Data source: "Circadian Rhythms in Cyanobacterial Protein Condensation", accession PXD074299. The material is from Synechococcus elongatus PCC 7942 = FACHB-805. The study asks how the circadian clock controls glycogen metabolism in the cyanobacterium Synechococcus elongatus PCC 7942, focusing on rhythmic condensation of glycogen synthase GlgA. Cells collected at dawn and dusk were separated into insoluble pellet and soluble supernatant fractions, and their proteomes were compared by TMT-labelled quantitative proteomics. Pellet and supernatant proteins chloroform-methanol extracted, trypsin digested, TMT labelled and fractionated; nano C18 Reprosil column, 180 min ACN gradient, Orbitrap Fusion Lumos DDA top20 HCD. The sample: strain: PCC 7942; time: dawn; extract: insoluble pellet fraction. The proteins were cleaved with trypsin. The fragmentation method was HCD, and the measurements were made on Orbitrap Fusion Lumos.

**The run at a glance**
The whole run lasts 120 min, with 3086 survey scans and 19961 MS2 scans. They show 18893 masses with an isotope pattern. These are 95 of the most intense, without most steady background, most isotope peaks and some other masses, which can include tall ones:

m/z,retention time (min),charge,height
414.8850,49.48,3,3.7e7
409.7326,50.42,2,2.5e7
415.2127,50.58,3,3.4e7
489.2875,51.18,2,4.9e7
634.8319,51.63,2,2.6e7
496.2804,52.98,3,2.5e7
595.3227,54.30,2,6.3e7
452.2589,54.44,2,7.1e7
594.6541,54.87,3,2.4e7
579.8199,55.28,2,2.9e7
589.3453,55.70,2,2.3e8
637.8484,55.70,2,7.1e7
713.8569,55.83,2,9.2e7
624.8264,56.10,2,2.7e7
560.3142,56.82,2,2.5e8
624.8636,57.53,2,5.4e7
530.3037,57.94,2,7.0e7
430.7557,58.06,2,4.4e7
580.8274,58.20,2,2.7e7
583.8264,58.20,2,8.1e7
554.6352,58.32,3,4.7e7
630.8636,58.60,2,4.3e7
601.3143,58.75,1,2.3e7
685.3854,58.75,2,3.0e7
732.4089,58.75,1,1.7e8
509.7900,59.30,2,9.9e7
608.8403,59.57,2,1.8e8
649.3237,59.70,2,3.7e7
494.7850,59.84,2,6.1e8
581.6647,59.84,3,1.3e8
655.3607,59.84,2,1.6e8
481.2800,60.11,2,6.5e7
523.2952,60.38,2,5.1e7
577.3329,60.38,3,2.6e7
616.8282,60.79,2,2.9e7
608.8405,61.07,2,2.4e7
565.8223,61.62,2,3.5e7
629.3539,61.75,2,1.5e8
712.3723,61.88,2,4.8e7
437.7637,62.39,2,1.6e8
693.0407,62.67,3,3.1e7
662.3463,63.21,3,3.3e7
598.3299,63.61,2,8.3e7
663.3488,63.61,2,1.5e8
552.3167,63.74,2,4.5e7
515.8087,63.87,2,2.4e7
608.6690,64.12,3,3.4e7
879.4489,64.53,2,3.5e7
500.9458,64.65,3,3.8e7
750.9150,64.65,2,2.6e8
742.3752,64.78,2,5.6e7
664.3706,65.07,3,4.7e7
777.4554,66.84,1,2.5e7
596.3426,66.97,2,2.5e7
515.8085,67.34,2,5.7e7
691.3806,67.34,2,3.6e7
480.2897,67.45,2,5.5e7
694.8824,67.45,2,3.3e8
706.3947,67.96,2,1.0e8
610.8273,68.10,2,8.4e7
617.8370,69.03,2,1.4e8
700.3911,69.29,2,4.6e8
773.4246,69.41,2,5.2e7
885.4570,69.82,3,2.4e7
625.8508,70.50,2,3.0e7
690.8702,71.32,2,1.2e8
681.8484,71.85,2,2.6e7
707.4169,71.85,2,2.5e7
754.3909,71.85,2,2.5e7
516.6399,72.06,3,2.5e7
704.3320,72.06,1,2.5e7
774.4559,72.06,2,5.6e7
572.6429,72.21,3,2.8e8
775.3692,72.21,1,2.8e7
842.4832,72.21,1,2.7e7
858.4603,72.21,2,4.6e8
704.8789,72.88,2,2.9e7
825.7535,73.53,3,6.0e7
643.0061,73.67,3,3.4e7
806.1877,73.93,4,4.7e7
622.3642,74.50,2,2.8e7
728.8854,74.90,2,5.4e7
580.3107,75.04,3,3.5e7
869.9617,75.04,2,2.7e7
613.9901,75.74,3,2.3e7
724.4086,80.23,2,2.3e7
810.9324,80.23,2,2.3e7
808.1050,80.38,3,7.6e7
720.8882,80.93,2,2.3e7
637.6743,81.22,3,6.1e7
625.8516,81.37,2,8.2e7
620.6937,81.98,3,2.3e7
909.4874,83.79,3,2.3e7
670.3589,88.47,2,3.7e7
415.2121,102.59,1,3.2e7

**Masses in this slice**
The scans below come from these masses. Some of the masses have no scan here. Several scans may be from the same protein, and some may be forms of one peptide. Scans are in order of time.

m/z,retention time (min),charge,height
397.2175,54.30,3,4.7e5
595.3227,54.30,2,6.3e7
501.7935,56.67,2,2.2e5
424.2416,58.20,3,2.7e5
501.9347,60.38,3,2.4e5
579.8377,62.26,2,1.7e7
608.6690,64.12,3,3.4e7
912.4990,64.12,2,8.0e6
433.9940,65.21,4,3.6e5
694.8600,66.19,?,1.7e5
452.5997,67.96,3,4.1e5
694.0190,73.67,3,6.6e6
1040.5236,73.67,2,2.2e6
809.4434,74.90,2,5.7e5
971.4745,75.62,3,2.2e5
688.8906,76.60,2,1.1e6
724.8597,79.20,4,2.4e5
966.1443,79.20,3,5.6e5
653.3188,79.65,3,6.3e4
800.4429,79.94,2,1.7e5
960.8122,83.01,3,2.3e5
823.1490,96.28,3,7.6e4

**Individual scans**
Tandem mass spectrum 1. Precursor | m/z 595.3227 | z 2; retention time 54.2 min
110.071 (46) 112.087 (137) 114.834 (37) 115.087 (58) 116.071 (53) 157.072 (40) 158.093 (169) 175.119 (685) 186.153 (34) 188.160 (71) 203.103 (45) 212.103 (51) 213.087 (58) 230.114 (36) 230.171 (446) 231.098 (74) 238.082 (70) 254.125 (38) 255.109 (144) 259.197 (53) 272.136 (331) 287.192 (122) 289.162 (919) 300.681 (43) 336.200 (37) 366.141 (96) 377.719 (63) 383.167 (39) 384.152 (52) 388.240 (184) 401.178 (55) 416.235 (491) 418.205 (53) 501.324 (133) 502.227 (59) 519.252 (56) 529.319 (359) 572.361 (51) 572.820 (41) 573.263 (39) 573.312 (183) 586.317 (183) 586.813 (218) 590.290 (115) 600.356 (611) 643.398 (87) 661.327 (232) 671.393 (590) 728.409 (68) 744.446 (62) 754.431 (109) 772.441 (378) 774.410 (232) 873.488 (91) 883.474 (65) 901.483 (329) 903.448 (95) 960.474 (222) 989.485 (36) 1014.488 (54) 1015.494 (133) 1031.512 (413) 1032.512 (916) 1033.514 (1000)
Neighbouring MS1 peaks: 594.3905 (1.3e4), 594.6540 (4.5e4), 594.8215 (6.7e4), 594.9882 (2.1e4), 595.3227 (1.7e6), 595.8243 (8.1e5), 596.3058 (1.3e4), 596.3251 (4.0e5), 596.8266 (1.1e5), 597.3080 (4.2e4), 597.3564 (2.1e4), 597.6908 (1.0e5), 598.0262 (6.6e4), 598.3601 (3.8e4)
Best hit: [+229.1629]-GEIAATENR
How sure: 99%
Fragment ions:
ion	m/z
y1	175.119
y2	289.162
y3	418.205
y4	519.252
y5	590.290
y6	661.327
y7	774.410
y8	903.448
b1	287.192
b2	416.235
b3	529.319
b4	600.356
b5	671.393
b6	772.441
b7	901.483
y1-NH3	158.093
y2-NH3	272.136
y3-NH3	401.178
y4-NH3	502.227
y5-NH3	573.263
b6-H2O	754.431
b7-H2O	883.474
a1	259.197
a2	388.240
a3	501.324
a4	572.361
a5	643.398
a6	744.446
a7	873.488
p-H2O^2+	586.317
p-NH3^2+	586.813
internal-TE-CO	203.103
internal-TE-H2O	213.087
internal-TE	231.098
immonium R-NH3	112.087
tag ion	230.171

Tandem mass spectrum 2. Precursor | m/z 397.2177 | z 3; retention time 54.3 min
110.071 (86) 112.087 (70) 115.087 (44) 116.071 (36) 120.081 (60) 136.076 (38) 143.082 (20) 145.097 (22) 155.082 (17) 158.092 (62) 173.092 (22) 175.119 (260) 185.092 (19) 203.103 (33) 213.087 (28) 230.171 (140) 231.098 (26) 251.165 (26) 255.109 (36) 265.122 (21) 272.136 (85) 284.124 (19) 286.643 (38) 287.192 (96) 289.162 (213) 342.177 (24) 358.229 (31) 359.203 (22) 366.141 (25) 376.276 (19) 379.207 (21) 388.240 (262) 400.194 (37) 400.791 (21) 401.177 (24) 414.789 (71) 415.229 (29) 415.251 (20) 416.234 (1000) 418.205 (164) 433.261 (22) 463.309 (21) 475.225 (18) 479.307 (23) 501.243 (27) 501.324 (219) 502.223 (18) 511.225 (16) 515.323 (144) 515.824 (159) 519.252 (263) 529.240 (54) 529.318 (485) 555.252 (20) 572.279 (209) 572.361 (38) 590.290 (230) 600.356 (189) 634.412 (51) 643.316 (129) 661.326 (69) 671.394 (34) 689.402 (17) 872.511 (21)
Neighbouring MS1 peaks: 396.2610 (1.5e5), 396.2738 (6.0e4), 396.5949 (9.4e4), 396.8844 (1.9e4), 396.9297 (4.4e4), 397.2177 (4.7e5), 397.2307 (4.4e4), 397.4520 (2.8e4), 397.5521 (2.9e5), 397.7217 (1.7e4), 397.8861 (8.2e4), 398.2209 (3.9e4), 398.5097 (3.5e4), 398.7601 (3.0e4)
The same neutral mass as scan 1, at another charge and at about the same time. Shared peaks include scan 1's b4, b5, y1, y2, y3, y4, y5 and y6.
Best hit: [+229.1629]-GEIAATENR
How sure: 99%
Fragment ions:
ion	m/z
y1	175.119
y2	289.162
y3	418.205
y4	519.252
y5	590.290
y6	661.326
b1	287.192
b2	416.234
b3	529.318
b4	600.356
b5	671.394
y1-NH3	158.092
y2-NH3	272.136
y3-H2O	400.194
y3-NH3	401.177
y4-H2O	501.243
y4-NH3	502.223
y5-H2O	572.279
y5-H2O^2+	286.643
y6-H2O	643.316
a2	388.240
a3	501.324
a4	572.361
internal-AA-CO	115.087
internal-AA	143.082
internal-AT-CO	145.097
internal-AT-H2O	155.082
internal-AT	173.092
internal-TE-CO	203.103
internal-TE-H2O	213.087
internal-TE	231.098
immonium R-NH3	112.087
tag ion	230.171

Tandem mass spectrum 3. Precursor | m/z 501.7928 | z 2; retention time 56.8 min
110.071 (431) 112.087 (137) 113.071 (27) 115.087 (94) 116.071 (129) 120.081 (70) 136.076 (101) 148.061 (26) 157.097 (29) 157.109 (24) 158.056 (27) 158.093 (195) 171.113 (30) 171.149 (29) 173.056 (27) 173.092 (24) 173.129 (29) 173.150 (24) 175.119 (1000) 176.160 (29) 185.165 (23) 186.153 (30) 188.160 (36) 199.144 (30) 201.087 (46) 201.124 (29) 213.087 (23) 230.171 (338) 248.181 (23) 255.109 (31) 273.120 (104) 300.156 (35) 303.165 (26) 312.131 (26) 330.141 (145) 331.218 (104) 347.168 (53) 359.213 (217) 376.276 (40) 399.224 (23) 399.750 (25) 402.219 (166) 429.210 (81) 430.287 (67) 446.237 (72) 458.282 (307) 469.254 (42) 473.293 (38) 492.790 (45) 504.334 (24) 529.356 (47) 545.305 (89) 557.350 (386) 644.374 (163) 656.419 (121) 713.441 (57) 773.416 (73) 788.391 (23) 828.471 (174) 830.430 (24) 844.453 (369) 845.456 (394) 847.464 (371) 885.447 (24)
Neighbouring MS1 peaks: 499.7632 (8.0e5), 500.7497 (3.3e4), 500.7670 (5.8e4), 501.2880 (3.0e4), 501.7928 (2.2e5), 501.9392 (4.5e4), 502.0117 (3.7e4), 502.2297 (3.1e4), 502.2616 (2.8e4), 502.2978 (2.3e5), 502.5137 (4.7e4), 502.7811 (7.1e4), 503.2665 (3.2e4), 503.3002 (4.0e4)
Best hit: [+229.1629]-EVVVGDR
How sure: 99%
Fragment ions:
ion	m/z
y1	175.119
y3	347.168
y4	446.237
y5	545.305
y6	644.374
b1	359.213
b2	458.282
b3	557.350
b4	656.419
b5	713.441
b6	828.471
y1-H2O	157.109
y1-NH3	158.093
y2-NH3	273.120
y3-NH3	330.141
y4-NH3	429.210
a1	331.218
a2	430.287
a3	529.356
p-H2O^2+	492.790
internal-VG	157.097
internal-VV-CO	171.149
internal-GD	173.056
internal-VV	199.144
immonium R-NH3	112.087
tag ion	230.171

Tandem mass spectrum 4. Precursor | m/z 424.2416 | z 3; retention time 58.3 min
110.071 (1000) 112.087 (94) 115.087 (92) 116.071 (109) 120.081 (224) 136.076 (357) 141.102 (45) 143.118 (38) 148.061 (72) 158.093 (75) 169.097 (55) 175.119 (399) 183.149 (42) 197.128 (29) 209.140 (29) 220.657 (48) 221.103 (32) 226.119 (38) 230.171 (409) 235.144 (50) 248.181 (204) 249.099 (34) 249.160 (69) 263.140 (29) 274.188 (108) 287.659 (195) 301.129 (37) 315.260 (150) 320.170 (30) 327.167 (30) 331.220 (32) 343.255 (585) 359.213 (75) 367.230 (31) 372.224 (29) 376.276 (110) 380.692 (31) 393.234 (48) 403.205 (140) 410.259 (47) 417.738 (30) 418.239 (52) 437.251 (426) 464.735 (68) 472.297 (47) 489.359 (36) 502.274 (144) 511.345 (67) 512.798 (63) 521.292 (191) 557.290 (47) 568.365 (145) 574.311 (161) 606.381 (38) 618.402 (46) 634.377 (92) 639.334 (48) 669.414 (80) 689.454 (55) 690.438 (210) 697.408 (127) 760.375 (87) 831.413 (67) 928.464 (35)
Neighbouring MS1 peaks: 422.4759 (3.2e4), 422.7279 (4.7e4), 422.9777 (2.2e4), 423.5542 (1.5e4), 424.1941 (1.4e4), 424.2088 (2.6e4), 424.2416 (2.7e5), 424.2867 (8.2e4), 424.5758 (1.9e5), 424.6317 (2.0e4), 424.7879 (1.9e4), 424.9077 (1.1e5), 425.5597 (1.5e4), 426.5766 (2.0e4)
Best hit: [+229.1629]-IPAGEHYVR
How sure: 99%
Fragment ions:
ion	m/z
y1	175.119
y2	274.188
y3	437.251
y4	574.311
y4^2+	287.659
y6	760.375
y6^2+	380.692
y7	831.413
y8	928.464
y8^2+	464.735
b1	343.255
b3	511.345
b4	568.365
b5	697.408
b6^2+	417.738
y1-NH3	158.093
a1	315.260
a5	669.414
p-H2O^3+	418.239
internal-PA-CO	141.102
internal-PA	169.097
internal-PAG	226.119
internal-YV-CO	235.144
internal-YV	263.140
internal-HY	301.129
immonium H	110.071
immonium R-NH3	112.087
immonium Y	136.076
tag ion	230.171
Likely interfering peptide: [+229.1629]-YQIHVGGNR, charge 3, m/z 424.91; its peaks: y4 403.205, y5 502.274, b2 521.292, b3 634.377, y6 639.334

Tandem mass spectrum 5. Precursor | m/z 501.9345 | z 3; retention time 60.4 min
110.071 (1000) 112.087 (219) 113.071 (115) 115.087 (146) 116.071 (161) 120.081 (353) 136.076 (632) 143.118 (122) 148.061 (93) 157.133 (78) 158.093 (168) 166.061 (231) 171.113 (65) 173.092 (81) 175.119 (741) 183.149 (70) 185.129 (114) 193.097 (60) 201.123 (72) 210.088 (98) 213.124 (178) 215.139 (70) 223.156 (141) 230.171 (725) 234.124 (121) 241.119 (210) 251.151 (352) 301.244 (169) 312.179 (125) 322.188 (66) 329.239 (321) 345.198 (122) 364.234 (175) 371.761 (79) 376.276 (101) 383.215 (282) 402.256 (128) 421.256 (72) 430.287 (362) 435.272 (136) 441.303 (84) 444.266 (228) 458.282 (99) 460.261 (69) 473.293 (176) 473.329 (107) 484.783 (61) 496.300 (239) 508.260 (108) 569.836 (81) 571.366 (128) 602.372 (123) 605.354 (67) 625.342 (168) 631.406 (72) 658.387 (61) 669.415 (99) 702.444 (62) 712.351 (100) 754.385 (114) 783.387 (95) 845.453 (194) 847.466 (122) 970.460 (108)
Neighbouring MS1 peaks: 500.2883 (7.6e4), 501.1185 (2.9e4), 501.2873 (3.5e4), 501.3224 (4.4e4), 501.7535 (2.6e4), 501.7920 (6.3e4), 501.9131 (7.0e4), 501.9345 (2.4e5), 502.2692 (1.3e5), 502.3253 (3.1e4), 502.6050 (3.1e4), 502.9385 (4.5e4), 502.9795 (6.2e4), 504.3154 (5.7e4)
Best hit: IHLAVSEEELAHR
How sure: 99%
Fragment ions:
ion	m/z
y1	175.119
y2	312.179
y3	383.215
y4	496.300
y5	625.342
y6	754.385
y8	970.460
b2	251.151
b3	364.234
b4	435.272
y1-NH3	158.093
a2	223.156
internal-HLA	322.188
internal-HLAV	421.256
immonium H	110.071
immonium R-NH3	112.087

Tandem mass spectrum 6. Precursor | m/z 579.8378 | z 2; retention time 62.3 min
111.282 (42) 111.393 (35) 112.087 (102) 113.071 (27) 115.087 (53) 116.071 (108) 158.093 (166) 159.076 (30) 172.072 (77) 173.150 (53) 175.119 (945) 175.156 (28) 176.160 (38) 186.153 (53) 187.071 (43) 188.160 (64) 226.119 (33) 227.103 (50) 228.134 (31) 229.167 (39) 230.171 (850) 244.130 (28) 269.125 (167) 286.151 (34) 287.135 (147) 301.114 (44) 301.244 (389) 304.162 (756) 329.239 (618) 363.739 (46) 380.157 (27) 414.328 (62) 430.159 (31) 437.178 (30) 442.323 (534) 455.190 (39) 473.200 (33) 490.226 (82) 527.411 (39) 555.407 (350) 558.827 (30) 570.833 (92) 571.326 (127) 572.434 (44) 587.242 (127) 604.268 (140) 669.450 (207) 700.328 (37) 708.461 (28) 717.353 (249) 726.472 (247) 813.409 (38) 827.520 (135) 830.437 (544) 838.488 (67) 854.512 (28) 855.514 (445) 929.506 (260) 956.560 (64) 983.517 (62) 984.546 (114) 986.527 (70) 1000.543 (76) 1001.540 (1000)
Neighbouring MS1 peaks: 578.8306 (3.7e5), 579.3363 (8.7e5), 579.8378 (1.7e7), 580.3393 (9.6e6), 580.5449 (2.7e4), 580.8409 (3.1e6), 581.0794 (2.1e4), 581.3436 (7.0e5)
Best hit: [+229.1629]-VILNGEER
How sure: 99%
Fragment ions:
ion	m/z
y1	175.119
y2	304.162
y4	490.226
y5	604.268
y6	717.353
y7	830.437
b1	329.239
b2	442.323
b3	555.407
b4	669.450
b5	726.472
b6	855.514
y1-NH3	158.093
y2-H2O	286.151
y2-NH3	287.135
y4-NH3	473.200
y5-NH3	587.242
y6-NH3	700.328
y7-NH3	813.409
b5-H2O	708.461
b6-NH3	838.488
a1	301.244
a2	414.328
a3	527.411
a6	827.520
p-H2O^2+	570.833
p-NH3^2+	571.326
internal-GE-CO	159.076
internal-NG	172.072
internal-GE	187.071
internal-LN	228.134
internal-NGE	301.114
internal-NGEE	430.159
immonium R-NH3	112.087
tag ion	230.171

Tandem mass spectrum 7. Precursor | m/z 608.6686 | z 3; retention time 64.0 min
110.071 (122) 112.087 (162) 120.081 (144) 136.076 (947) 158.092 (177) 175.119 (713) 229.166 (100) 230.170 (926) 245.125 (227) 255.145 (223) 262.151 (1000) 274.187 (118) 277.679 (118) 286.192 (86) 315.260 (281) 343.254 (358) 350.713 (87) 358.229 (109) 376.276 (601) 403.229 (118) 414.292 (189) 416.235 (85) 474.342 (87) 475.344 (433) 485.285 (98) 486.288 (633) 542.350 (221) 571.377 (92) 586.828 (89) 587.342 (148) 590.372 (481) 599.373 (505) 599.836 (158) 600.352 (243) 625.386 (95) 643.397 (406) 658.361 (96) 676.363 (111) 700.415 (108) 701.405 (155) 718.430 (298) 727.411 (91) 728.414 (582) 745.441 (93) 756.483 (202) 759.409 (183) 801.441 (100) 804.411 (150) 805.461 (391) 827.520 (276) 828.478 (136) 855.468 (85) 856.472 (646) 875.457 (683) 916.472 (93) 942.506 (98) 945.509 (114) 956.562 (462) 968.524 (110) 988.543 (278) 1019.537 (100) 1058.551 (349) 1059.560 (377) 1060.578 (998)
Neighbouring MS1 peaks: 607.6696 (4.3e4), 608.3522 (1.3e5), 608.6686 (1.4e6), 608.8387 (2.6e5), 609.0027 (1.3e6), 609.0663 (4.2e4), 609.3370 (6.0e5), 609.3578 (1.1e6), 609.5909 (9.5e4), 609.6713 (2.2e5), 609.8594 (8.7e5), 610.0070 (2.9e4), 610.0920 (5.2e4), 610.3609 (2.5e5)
Best hit: [+229.1629]-QQIEQYSQDVK[+229.1629]
How sure: 99%
Fragment ions:
ion	m/z
y1	376.276
y2	475.344
y3	590.372
y4	718.430
y5	805.461
y6	968.524
b1	358.229
b2	486.288
b3	599.373
b4	728.414
b5	856.472
b6	1019.537
y4-H2O	700.415
y4-NH3	701.405
y4-H2O^2+	350.713
a3	571.377
a5	828.478
immonium Y	136.076
tag ion	230.170

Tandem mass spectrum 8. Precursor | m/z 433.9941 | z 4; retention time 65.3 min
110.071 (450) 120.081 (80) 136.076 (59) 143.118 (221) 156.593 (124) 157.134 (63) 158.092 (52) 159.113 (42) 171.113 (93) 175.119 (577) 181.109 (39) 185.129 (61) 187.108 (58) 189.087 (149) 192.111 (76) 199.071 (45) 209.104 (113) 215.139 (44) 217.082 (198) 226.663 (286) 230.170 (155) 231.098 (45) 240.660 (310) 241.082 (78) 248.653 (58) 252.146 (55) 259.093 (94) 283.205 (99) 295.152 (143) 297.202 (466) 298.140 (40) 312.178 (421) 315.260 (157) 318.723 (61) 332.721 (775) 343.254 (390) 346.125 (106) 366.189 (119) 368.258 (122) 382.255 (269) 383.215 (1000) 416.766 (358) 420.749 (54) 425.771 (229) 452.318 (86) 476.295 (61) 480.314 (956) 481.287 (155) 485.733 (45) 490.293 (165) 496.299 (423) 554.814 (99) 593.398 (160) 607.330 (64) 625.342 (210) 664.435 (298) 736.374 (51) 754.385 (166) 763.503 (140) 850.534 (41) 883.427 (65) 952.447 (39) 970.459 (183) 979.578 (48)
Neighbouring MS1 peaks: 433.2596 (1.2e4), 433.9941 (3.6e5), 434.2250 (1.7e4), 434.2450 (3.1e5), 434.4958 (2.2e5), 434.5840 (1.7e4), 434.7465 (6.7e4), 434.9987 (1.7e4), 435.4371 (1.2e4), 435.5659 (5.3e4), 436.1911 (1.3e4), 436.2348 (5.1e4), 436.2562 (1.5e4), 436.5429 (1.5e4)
Against scan 5, the neutral mass is about 229.17 Da heavier. The peaks in common include scan 5's y1, y2, y3, y4, y5, y6 and y8. Shifted by that mass: scan 5's b2 to 480.314, b3 to 593.398, b4 to 664.435.
Best hit: [+229.1629]-IHLAVSEEELAHR
How sure: 99%
Fragment ions:
ion	m/z
y1	175.119
y2	312.178
y2^2+	156.593
y3	383.215
y3^2+	192.111
y4	496.299
y4^2+	248.653
y5	625.342
y6	754.385
y7	883.427
y8	970.459
y8^2+	485.733
b1	343.254
b2	480.314
b2^2+	240.660
b3	593.398
b3^2+	297.202
b4	664.435
b4^2+	332.721
b5	763.503
b5^2+	382.255
b6	850.534
b6^2+	425.771
b7	979.578
b7^2+	490.293
b8^2+	554.814
y1-NH3	158.092
y3-NH3	366.189
y5-H2O	607.330
y6-H2O	736.374
y8-H2O	952.447
b6-H2O^2+	416.766
b7-H2O^2+	481.287
a1	315.260
a2	452.318
internal-AV-CO	143.118
internal-LA-CO	157.134
internal-VS-CO	159.113
internal-AV	171.113
internal-AH-CO	181.109
internal-LA	185.129
internal-VS	187.108
internal-SE-CO	189.087
internal-SE-H2O	199.071
internal-AH	209.104
internal-SE	217.082
internal-EE-CO	231.098
internal-EE-H2O	241.082
internal-EE	259.093
internal-SEE	346.125
immonium H	110.071
tag ion	230.170

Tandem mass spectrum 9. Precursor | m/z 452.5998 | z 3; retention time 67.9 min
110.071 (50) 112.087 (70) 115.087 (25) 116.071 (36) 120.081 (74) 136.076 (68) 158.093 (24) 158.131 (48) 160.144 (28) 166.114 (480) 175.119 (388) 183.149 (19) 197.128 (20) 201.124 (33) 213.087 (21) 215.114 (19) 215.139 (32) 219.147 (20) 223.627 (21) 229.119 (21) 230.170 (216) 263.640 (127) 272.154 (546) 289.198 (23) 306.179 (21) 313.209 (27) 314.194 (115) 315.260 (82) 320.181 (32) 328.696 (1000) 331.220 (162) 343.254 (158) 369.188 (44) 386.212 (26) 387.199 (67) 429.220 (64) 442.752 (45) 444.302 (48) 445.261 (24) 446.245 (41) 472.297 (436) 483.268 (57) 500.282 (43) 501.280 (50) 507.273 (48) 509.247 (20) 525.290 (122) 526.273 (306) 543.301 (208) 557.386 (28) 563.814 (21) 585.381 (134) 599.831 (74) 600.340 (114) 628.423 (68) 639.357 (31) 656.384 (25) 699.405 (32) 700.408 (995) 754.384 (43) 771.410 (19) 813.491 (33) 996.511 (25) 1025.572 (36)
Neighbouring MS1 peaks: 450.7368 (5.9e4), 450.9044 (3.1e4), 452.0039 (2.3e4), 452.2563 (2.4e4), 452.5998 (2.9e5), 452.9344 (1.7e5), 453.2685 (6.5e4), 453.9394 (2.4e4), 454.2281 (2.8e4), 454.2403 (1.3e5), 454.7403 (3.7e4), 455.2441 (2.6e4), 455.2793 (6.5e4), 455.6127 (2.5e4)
Best hit: [+229.1629]-IEIDIPN[+0.9840]RR
How sure: 99%
Fragment ions:
ion	m/z
y1	175.119
y2	331.220
y2^2+	166.114
y3	446.245
y3^2+	223.627
y4	543.301
y4^2+	272.154
y5	656.384
y5^2+	328.696
y6	771.410
y6^2+	386.212
y7^2+	442.752
y8^2+	507.273
b1	343.254
b2	472.297
b3	585.381
b4	700.408
b5	813.491
b7	1025.572
y1-NH3	158.093
y2-H2O	313.209
y2-NH3	314.194
y3-NH3	429.220
y3-NH3^2+	215.114
y4-H2O	525.290
y4-NH3	526.273
y4-NH3^2+	263.640
y5-NH3	639.357
y5-NH3^2+	320.181
y6-NH3	754.384
y8-NH3	996.511
a1	315.260
a2	444.302
a3	557.386
internal-ID-CO	201.124
internal-PN[+0.9840]	213.087
internal-ID	229.119
internal-PN[+0.9840]R	369.188
immonium R-NH3	112.087
tag ion	230.170

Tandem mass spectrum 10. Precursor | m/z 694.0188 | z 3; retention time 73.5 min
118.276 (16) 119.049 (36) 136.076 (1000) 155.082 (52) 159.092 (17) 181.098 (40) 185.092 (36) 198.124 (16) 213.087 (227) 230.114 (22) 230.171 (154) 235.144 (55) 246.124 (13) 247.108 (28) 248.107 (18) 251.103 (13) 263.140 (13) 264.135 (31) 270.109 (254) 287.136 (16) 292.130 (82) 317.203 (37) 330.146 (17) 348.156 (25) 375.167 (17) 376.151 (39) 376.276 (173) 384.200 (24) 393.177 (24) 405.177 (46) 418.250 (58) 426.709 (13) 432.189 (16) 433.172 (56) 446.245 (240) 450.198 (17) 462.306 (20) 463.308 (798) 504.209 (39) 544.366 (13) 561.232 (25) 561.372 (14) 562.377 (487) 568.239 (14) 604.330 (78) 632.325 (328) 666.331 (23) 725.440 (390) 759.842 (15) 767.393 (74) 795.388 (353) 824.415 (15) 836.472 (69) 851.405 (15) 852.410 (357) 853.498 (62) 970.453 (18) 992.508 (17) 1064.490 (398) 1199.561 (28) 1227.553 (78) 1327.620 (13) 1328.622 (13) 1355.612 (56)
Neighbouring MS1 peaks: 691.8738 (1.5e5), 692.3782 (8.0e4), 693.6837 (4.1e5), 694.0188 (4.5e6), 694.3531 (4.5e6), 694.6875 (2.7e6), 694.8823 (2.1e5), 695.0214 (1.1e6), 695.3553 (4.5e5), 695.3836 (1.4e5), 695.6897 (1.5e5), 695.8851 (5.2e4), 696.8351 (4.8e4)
Best hit: [+229.1629]-SEWYGPDYQYVSK[+229.1629]
How sure: 99%
Fragment ions:
ion	m/z
y1	376.276
y2	463.308
y3	562.377
y4	725.440
y5	853.498
b1	317.203
b2	446.245
b3	632.325
b4	795.388
b5	852.410
b7	1064.490
b8	1227.553
b9	1355.612
y3-H2O	544.366
y5-NH3	836.472
a2	418.250
a3	604.330
a4	767.393
a5	824.415
a8	1199.561
a9	1327.620
internal-GP	155.082
internal-PD-CO	185.092
internal-PD	213.087
internal-YV-CO	235.144
internal-YV	263.140
internal-YQ-CO	264.135
internal-GPD	270.109
internal-YQ	292.130
internal-PDY	376.151
internal-YGPD	433.172
internal-PDYQ	504.209
immonium Y	136.076
immonium W	159.092
tag ion	230.171
a9 iso1	1328.622

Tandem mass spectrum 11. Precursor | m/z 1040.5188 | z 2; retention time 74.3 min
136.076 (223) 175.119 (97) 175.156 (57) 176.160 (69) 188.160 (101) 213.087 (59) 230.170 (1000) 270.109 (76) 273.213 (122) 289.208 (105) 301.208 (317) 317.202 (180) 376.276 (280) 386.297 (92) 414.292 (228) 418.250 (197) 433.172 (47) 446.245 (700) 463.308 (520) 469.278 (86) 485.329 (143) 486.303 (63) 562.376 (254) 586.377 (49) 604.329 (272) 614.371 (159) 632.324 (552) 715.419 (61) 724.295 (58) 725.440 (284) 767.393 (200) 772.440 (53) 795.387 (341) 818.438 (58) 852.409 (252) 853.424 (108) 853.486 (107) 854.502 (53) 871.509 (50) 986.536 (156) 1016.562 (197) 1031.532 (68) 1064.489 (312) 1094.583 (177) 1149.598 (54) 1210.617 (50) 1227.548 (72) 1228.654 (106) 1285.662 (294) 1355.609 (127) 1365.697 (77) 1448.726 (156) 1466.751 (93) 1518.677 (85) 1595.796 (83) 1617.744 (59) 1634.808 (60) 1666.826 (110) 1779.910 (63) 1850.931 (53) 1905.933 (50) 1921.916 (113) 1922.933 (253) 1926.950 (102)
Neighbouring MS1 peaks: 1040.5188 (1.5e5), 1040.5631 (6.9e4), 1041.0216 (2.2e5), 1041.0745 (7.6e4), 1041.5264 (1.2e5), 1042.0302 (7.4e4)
The same neutral mass as scan 10, at another charge. Recurring here: that scan's b5, b7, b8, b9, y1, y2, y3 and y4.
Best hit: [+229.1629]-SEWYGPDYQYVSK[+229.1629]
How sure: 90%
Fragment ions:
ion	m/z
y1	376.276
y2	463.308
y3	562.376
y4	725.440
y6	1016.562
y9	1285.662
y10	1448.726
y11	1634.808
b1	317.202
b2	446.245
b3	632.324
b4	795.387
b5	852.409
b7	1064.489
b8	1227.548
b9	1355.609
b10	1518.677
b11	1617.744
a1	289.208
a2	418.250
a3	604.329
a4	767.393
internal-PD	213.087
internal-GPD	270.109
internal-YGPD	433.172
immonium Y	136.076
tag ion	230.170
b5 iso1	853.424

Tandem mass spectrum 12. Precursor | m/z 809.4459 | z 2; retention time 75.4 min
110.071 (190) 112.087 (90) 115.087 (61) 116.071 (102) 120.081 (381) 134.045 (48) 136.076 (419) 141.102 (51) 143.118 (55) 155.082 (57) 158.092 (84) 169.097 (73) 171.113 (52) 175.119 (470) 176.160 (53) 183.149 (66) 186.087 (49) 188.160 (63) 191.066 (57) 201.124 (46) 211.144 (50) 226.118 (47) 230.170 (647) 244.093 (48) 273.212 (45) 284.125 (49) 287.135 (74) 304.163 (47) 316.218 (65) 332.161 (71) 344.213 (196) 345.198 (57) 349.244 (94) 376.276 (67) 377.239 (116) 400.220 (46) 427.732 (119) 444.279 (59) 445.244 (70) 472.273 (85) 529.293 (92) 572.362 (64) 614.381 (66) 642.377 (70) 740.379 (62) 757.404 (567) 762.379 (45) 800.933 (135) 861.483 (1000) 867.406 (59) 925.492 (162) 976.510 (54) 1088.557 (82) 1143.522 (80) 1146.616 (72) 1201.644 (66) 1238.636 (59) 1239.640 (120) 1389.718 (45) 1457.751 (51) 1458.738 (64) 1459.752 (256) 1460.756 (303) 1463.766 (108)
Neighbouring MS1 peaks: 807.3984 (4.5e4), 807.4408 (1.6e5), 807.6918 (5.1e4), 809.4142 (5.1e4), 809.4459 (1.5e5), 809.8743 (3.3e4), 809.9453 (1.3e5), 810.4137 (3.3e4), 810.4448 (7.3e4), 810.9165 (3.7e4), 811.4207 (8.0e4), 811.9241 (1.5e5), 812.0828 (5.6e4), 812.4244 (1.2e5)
Best hit: [+229.1629]-NQGIDPAYLIER
How sure: 99%
Fragment ions:
ion	m/z
y1	175.119
y2	304.163
y7	861.483
y8	976.510
y10	1146.616
b1	344.213
b2	472.273
b3	529.293
b4	642.377
b5	757.404
b7	925.492
b8	1088.557
b9	1201.644
y1-NH3	158.092
y2-NH3	287.135
y3-NH3	400.220
b5-NH3	740.379
a1	316.218
a2	444.279
a4	614.381
p-NH3^2+	800.933
internal-PA-CO	141.102
internal-GI-CO	143.118
internal-PA	169.097
internal-GI	171.113
internal-QG	186.087
internal-DPA	284.125
internal-PAY	332.161
internal-PAYL	445.244
immonium R-NH3	112.087
immonium Y	136.076
tag ion	230.170

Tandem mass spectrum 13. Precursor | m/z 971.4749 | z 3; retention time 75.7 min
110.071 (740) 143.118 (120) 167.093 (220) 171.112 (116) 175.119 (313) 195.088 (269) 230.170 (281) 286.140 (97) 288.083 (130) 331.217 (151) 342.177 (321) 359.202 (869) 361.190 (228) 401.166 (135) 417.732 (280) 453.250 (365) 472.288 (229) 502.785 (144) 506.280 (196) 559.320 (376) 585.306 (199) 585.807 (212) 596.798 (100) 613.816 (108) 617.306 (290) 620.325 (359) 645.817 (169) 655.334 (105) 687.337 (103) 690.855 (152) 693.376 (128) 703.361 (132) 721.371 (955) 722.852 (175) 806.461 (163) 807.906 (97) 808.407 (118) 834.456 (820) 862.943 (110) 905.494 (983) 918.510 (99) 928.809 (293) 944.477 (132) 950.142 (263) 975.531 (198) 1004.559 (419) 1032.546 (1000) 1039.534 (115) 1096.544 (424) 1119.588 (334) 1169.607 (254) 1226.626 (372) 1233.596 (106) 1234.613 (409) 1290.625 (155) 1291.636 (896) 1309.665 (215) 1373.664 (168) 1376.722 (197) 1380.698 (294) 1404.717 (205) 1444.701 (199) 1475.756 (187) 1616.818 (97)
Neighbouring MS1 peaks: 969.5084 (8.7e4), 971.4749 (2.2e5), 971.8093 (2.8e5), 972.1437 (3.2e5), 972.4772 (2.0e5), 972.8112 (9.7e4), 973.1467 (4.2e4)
Best hit: [+229.1629]-EFNTIAVDDGIAM[+15.9949]GHGGM[+15.9949]LYSLPSR
How sure: 98%
Fragment ions:
ion	m/z
y1	175.119
y4	472.288
y5	559.320
y10	1096.544
y11	1233.596
y11^2+	617.306
y12	1290.625
y12^2+	645.817
b2	506.280
b3	620.325
b4	721.371
b5	834.456
b6	905.494
b7	1004.559
b8	1119.588
b9	1234.613
b10	1291.636
b11	1404.717
b12	1475.756
y3-NH3	342.177
y8-CH4SO	918.510
y9-CH4SO	975.531
y10-CH4SO	1032.546
y11-CH4SO	1169.607
y11-CH4SO^2+	585.306
y12-CH4SO	1226.626
y12-CH4SO^2+	613.816
y13-CH4SO	1373.664
y14-CH4SO	1444.701
b4-H2O	703.361
a1	331.217
a4	693.376
a5	806.461
a11	1376.722
p-CH4SO^3+	950.142
internal-AV-CO	143.118
internal-GH-CO	167.093
internal-AV	171.112
internal-GH	195.088
internal-AVD	286.140
internal-DDG	288.083
internal-AVDD	401.166
immonium H	110.071
tag ion	230.170
y11-CH4SO^2+ iso1	585.807

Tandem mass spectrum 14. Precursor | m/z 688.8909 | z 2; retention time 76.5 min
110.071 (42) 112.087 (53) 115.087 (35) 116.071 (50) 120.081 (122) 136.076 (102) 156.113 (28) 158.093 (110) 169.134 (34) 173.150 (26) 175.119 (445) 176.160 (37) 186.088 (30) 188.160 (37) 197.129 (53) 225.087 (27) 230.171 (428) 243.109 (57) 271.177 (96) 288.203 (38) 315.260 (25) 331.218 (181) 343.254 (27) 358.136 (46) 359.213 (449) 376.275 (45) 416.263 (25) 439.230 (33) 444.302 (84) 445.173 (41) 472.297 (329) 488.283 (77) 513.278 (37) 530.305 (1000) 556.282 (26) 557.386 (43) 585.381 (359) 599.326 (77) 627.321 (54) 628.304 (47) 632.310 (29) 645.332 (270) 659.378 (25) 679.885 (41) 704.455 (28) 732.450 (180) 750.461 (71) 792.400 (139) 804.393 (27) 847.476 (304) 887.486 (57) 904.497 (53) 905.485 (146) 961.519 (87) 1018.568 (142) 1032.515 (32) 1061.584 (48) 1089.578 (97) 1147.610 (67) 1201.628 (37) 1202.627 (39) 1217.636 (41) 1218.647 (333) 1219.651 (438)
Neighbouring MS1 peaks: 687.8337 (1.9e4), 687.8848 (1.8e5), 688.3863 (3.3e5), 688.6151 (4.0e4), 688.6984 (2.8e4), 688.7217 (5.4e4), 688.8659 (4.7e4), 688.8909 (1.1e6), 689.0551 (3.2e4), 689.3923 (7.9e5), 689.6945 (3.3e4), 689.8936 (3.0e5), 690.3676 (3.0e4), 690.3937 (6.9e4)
Best hit: [+229.1629]-ELLFN[+0.9840]GGQLR
How sure: 99%
Fragment ions:
ion	m/z
y1	175.119
y2	288.203
y3	416.263
y5	530.305
y6	645.332
y7	792.400
y8	905.485
y9	1018.568
b1	359.213
b2	472.297
b3	585.381
b4	732.450
b5	847.476
b6	904.497
b7	961.519
b8	1089.578
y1-NH3	158.093
y2-NH3	271.177
y5-NH3	513.278
y6-NH3	628.304
a1	331.218
a2	444.302
a3	557.386
a4	704.455
a8	1061.584
p-H2O^2+	679.885
internal-GQ	186.088
internal-GGQ	243.109
internal-N[+0.9840]GGQ	358.136
immonium R-NH3	112.087
immonium F	120.081
tag ion	230.171

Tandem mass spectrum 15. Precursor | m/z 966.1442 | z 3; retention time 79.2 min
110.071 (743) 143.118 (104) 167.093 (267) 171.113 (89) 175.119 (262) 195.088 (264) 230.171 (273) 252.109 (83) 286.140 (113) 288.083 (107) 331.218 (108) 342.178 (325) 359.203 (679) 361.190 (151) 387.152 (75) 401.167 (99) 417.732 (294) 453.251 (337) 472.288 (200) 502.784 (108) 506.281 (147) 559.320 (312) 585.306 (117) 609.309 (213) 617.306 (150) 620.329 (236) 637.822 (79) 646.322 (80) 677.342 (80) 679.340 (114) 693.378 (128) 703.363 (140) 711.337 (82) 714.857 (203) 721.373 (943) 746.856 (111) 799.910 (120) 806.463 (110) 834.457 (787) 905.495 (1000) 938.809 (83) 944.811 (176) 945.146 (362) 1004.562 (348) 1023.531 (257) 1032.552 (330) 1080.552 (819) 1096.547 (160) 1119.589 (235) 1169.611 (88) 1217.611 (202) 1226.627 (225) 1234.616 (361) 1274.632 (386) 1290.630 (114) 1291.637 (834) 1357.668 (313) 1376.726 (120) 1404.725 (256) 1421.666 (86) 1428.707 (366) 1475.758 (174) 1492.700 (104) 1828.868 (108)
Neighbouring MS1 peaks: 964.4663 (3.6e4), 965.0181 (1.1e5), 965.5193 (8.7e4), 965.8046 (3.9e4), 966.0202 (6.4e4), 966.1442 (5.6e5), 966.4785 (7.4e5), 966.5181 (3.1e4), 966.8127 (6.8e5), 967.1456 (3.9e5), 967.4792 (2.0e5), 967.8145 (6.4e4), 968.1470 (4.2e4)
Relative to scan 13, the neutral mass is about 15.99 Da lighter. Recurring here: scan 13's b8, b9, b10, b11, b12, y1, y4 and y5. Shifted by that mass, divided by the ion's charge: that scan's y10 to 1080.552, y11 to 1217.611, y11^2+ to 609.309, y12 to 1274.632, y12^2+ to 637.822.
Best hit: [+229.1629]-EFNTIAVDDGIAM[+15.9949]GHGGMLYSLPSR
How sure: 98%
Fragment ions:
ion	m/z
y1	175.119
y4	472.288
y5	559.320
y9	1023.531
y10	1080.552
y11	1217.611
y11^2+	609.309
y12	1274.632
y12^2+	637.822
y13	1421.666
y13^2+	711.337
y14	1492.700
y14^2+	746.856
b2	506.281
b3	620.329
b4	721.373
b5	834.457
b6	905.495
b7	1004.562
b8	1119.589
b9	1234.616
b10	1291.637
b11	1404.725
b12	1475.758
y3-NH3	342.178
y13-CH4SO	1357.668
y13-CH4SO^2+	679.340
y14-CH4SO	1428.707
y14-CH4SO^2+	714.857
y18-CH4SO	1828.868
b4-H2O	703.363
a1	331.218
a4	693.378
a5	806.463
a11	1376.726
p-CH4SO^3+	944.811
internal-AV-CO	143.118
internal-GH-CO	167.093
internal-AV	171.113
internal-GH	195.088
internal-GHG	252.109
internal-AVD	286.140
internal-DDG	288.083
internal-VDDG	387.152
internal-AVDD	401.167
immonium H	110.071
tag ion	230.171
p-CH4SO^3+ iso1	945.146

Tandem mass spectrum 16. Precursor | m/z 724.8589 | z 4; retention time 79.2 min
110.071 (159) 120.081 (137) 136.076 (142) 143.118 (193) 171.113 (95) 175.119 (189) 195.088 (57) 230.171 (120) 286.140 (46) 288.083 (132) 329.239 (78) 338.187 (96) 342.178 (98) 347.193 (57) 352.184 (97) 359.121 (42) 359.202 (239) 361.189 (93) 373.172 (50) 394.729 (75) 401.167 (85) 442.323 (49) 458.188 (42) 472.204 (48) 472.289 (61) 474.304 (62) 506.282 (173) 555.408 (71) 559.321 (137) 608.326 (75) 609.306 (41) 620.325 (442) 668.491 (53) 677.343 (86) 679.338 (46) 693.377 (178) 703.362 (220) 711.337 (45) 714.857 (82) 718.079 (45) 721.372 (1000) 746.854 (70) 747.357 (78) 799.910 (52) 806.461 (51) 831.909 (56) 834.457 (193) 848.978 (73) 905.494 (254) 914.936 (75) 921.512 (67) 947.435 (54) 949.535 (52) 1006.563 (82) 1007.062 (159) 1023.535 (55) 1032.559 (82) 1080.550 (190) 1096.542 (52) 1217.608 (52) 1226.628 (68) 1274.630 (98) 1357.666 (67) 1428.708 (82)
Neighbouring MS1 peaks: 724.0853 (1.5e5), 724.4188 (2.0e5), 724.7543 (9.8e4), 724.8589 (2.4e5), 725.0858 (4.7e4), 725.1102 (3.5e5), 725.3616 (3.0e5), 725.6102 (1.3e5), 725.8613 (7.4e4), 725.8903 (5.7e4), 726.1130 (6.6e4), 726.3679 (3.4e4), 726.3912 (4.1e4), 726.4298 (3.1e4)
The same neutral mass as scan 15, in a different charge state and at about the same time. The peaks in common include that scan's y5, y9, y10, y11, y11^2+, y12, y13^2+ and y14^2+.
Best hit: [+229.1629]-EFNTIAVDDGIAM[+15.9949]GHGGMLYSLPSR
How sure: 99%
Fragment ions:
ion	m/z
y1	175.119
y4	472.289
y5	559.321
y9	1023.535
y10	1080.550
y11	1217.608
y11^2+	609.306
y12	1274.630
y13^2+	711.337
y14^2+	746.854
y16^2+	831.909
b2	506.282
b3	620.325
b4	721.372
b5	834.457
b6	905.494
y3-NH3	342.178
y13-CH4SO	1357.666
y13-CH4SO^2+	679.338
y14-CH4SO	1428.708
y14-CH4SO^2+	714.857
y16-CH4SO^2+	799.910
b4-H2O	703.362
a4	693.377
a5	806.461
internal-AV-CO	143.118
internal-AV	171.113
internal-GH	195.088
internal-AVD	286.140
internal-DDG	288.083
internal-AVDD	401.167
immonium H	110.071
immonium F	120.081
immonium Y	136.076
tag ion	230.171
y14^2+ iso1	747.357

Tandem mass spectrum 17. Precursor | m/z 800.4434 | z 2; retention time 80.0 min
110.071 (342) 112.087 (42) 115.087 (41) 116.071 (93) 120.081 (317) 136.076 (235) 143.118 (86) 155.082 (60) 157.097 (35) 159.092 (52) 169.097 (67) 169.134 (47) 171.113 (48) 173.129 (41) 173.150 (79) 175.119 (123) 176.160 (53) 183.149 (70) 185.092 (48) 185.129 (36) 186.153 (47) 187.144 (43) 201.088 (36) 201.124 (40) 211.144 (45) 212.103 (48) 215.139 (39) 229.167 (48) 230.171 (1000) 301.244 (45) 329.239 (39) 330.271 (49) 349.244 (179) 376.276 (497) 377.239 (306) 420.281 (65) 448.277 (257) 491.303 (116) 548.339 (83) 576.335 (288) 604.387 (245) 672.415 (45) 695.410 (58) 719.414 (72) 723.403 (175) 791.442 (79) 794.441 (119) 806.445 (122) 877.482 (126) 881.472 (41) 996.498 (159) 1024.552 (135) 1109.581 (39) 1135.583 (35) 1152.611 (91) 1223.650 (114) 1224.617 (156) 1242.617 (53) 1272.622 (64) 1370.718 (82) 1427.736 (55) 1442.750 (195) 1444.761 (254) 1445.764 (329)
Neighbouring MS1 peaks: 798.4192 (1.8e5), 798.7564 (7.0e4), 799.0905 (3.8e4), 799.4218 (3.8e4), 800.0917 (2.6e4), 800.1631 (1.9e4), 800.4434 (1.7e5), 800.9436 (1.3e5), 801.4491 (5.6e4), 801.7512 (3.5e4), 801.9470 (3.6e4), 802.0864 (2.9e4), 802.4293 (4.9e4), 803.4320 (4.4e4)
Best hit: [+229.1629]-FAQFASDLDK[+229.1629]
How sure: 99%
Fragment ions:
ion	m/z
y1	376.276
y2	491.303
y3	604.387
y4	719.414
y5	806.445
y6	877.482
y7	1024.552
y8	1152.611
y9	1223.650
b1	377.239
b2	448.277
b3	576.335
b4	723.403
b5	794.441
b6	881.472
b7	996.498
b8	1109.581
b9	1224.617
y8-NH3	1135.583
a1	349.244
a2	420.281
a3	548.339
a4	695.410
p-H2O^2+	791.442
immonium F	120.081
tag ion	230.171

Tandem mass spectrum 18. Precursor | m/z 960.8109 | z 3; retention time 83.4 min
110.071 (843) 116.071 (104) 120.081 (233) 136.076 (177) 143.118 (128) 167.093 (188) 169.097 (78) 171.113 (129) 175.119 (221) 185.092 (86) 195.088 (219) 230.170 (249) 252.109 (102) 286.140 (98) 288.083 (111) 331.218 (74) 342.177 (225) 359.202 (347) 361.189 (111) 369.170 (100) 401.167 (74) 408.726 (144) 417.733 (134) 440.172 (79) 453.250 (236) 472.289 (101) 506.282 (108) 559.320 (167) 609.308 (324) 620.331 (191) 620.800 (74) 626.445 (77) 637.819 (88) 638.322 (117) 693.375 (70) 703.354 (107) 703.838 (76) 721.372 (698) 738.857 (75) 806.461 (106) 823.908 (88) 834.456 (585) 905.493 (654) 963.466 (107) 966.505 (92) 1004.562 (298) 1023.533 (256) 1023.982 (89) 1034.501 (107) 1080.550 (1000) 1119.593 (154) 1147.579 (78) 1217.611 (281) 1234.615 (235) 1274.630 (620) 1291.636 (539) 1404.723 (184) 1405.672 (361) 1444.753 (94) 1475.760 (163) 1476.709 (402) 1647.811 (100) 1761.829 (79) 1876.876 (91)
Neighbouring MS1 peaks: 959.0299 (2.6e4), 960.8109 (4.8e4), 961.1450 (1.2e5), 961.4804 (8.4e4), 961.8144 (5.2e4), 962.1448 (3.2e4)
Against scan 16, the neutral mass is about 16.00 Da lighter. The peaks in common include that scan's y1, y4, y5, y9, y10, y11, y11^2+ and y12. Shifted by that mass, divided by the ion's charge: that scan's y14^2+ to 738.857, y16^2+ to 823.908.
Best hit: [+229.1629]-EFNTIAVDDGIAMGHGGMLYSLPSR
How sure: 98%
Fragment ions:
ion	m/z
y1	175.119
y4	472.289
y5	559.320
y8	966.505
y9	1023.533
y10	1080.550
y11	1217.611
y11^2+	609.308
y12	1274.630
y12^2+	637.819
y13	1405.672
y14	1476.709
y14^2+	738.857
y16^2+	823.908
y17	1761.829
y18	1876.876
y20^2+	1023.982
b2	506.282
b4	721.372
b5	834.456
b6	905.493
b7	1004.562
b8	1119.593
b9	1234.615
b10	1291.636
b11	1404.723
b12	1475.760
y3-NH3	342.177
a1	331.218
a4	693.375
a5	806.461
internal-AV-CO	143.118
internal-GH-CO	167.093
internal-AV	171.113
internal-PS	185.092
internal-GH	195.088
internal-GHG	252.109
internal-AVD	286.140
internal-DDG	288.083
internal-AVDD	401.167
immonium H	110.071
immonium F	120.081
immonium Y	136.076
tag ion	230.170
y12^2+ iso1	638.322

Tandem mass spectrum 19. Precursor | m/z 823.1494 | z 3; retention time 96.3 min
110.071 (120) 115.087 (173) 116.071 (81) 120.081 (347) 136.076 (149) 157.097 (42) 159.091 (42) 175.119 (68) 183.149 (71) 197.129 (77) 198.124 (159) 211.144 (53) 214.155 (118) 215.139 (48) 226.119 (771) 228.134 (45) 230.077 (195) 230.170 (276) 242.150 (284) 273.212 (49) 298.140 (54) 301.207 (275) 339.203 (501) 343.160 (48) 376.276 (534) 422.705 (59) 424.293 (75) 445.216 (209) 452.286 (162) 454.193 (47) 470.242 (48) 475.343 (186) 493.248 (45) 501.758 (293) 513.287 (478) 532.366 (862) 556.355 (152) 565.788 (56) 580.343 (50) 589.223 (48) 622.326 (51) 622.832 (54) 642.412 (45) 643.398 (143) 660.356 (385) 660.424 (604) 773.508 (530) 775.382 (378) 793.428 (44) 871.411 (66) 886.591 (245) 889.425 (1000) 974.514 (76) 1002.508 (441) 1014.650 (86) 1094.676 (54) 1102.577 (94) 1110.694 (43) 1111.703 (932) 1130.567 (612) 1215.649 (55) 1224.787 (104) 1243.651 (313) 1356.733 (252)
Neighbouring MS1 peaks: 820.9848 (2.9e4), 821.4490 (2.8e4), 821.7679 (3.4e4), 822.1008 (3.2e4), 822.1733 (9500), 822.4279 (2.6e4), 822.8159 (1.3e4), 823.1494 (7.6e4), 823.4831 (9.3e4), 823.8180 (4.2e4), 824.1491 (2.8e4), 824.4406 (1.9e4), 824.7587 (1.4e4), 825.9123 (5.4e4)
Best hit: [+229.1629]-APDFN[+0.9840]NLQILPQLLQGVK[+229.1629]
How sure: 95%
Fragment ions:
ion	m/z
y1	376.276
y2	475.343
y3	532.366
y4	660.424
y5	773.508
y6	886.591
y7	1014.650
y8	1111.703
y8^2+	556.355
y9	1224.787
b1	301.207
b3	513.287
b4	660.356
b5	775.382
b6	889.425
b7	1002.508
b8	1130.567
b9	1243.651
b10	1356.733
y4-H2O	642.412
y4-NH3	643.398
y8-NH3	1094.676
b6-H2O	871.411
a1	273.212
a7	974.514
a8	1102.577
a9	1215.649
internal-GV	157.097
internal-LP-CO	183.149
internal-PQ-CO	198.124
internal-LP	211.144
internal-LQ-CO	214.155
internal-PQ	226.119
internal-NL	228.134
internal-N[+0.9840]N	230.077
internal-LQ	242.150
internal-LPQ	339.203
internal-N[+0.9840]NL	343.160
internal-QILP	452.286
internal-PQLLQ	580.343
internal-PDFN[+0.9840]N	589.223
immonium F	120.081
tag ion	230.170

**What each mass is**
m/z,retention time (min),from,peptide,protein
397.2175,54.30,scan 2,[+229.1629]-GEIAATENR,atpA
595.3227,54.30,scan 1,[+229.1629]-GEIAATENR,atpA
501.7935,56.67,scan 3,[+229.1629]-EVVVGDR,Protein kinase domain-containing protein (Q31MB1)
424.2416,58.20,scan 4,[+229.1629]-IPAGEHYVR,ndhH
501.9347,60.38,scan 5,IHLAVSEEELAHR,ilvD
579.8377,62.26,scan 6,[+229.1629]-VILNGEER,ilvD
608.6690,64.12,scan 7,[+229.1629]-QQIEQYSQDVK[+229.1629],atpA
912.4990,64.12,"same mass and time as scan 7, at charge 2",[+229.1629]-QQIEQYSQDVK[+229.1629],atpA
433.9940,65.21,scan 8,[+229.1629]-IHLAVSEEELAHR,ilvD
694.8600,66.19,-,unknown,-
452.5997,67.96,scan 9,[+229.1629]-IEIDIPN[+0.9840]RR,ilvD
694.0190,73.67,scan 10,[+229.1629]-SEWYGPDYQYVSK[+229.1629],ndhH
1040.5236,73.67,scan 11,[+229.1629]-SEWYGPDYQYVSK[+229.1629],ndhH
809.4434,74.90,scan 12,[+229.1629]-NQGIDPAYLIER,Protein kinase domain-containing protein (Q31MB1)
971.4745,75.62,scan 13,[+229.1629]-EFNTIAVDDGIAM[+15.9949]GHGGM[+15.9949]LYSLPSR,ilvD
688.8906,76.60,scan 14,[+229.1629]-ELLFN[+0.9840]GGQLR,Protein kinase domain-containing protein (Q31MB1)
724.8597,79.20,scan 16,[+229.1629]-EFNTIAVDDGIAM[+15.9949]GHGGMLYSLPSR,ilvD
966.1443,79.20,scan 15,[+229.1629]-EFNTIAVDDGIAM[+15.9949]GHGGMLYSLPSR,ilvD
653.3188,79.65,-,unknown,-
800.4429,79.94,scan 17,[+229.1629]-FAQFASDLDK[+229.1629],atpA
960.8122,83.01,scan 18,[+229.1629]-EFNTIAVDDGIAMGHGGMLYSLPSR,ilvD
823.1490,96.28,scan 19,[+229.1629]-APDFN[+0.9840]NLQILPQLLQGVK[+229.1629],ndhH

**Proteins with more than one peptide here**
- Scans 1, 2, 7 and 17: 3 peptides of ATP synthase subunit alpha (atpA, Q31RF1). These scans cover residues 15-25, 120-128 and 396-405 of its 505 residues.
- Scans 3, 12 and 14: 3 peptides of Protein kinase domain-containing protein (Synpcc7942_1778, Q31MB1). These scans cover residues 272-283, 460-469 and 606-612 of its 619 residues.
- Scans 4, 10, 11 and 19: 3 peptides of NAD(P)H-quinone oxidoreductase subunit H (ndhH, Q31ME6). These scans cover residues 302-314, 322-330 and 357-374 of its 394 residues.
- Scans 5, 6, 8, 9, 13, 15, 16 and 18: 4 peptides of Dihydroxy-acid dehydratase (ilvD, Q31QL1). These scans cover residues 73-97, 153-160 and 548-569 of its 619 residues.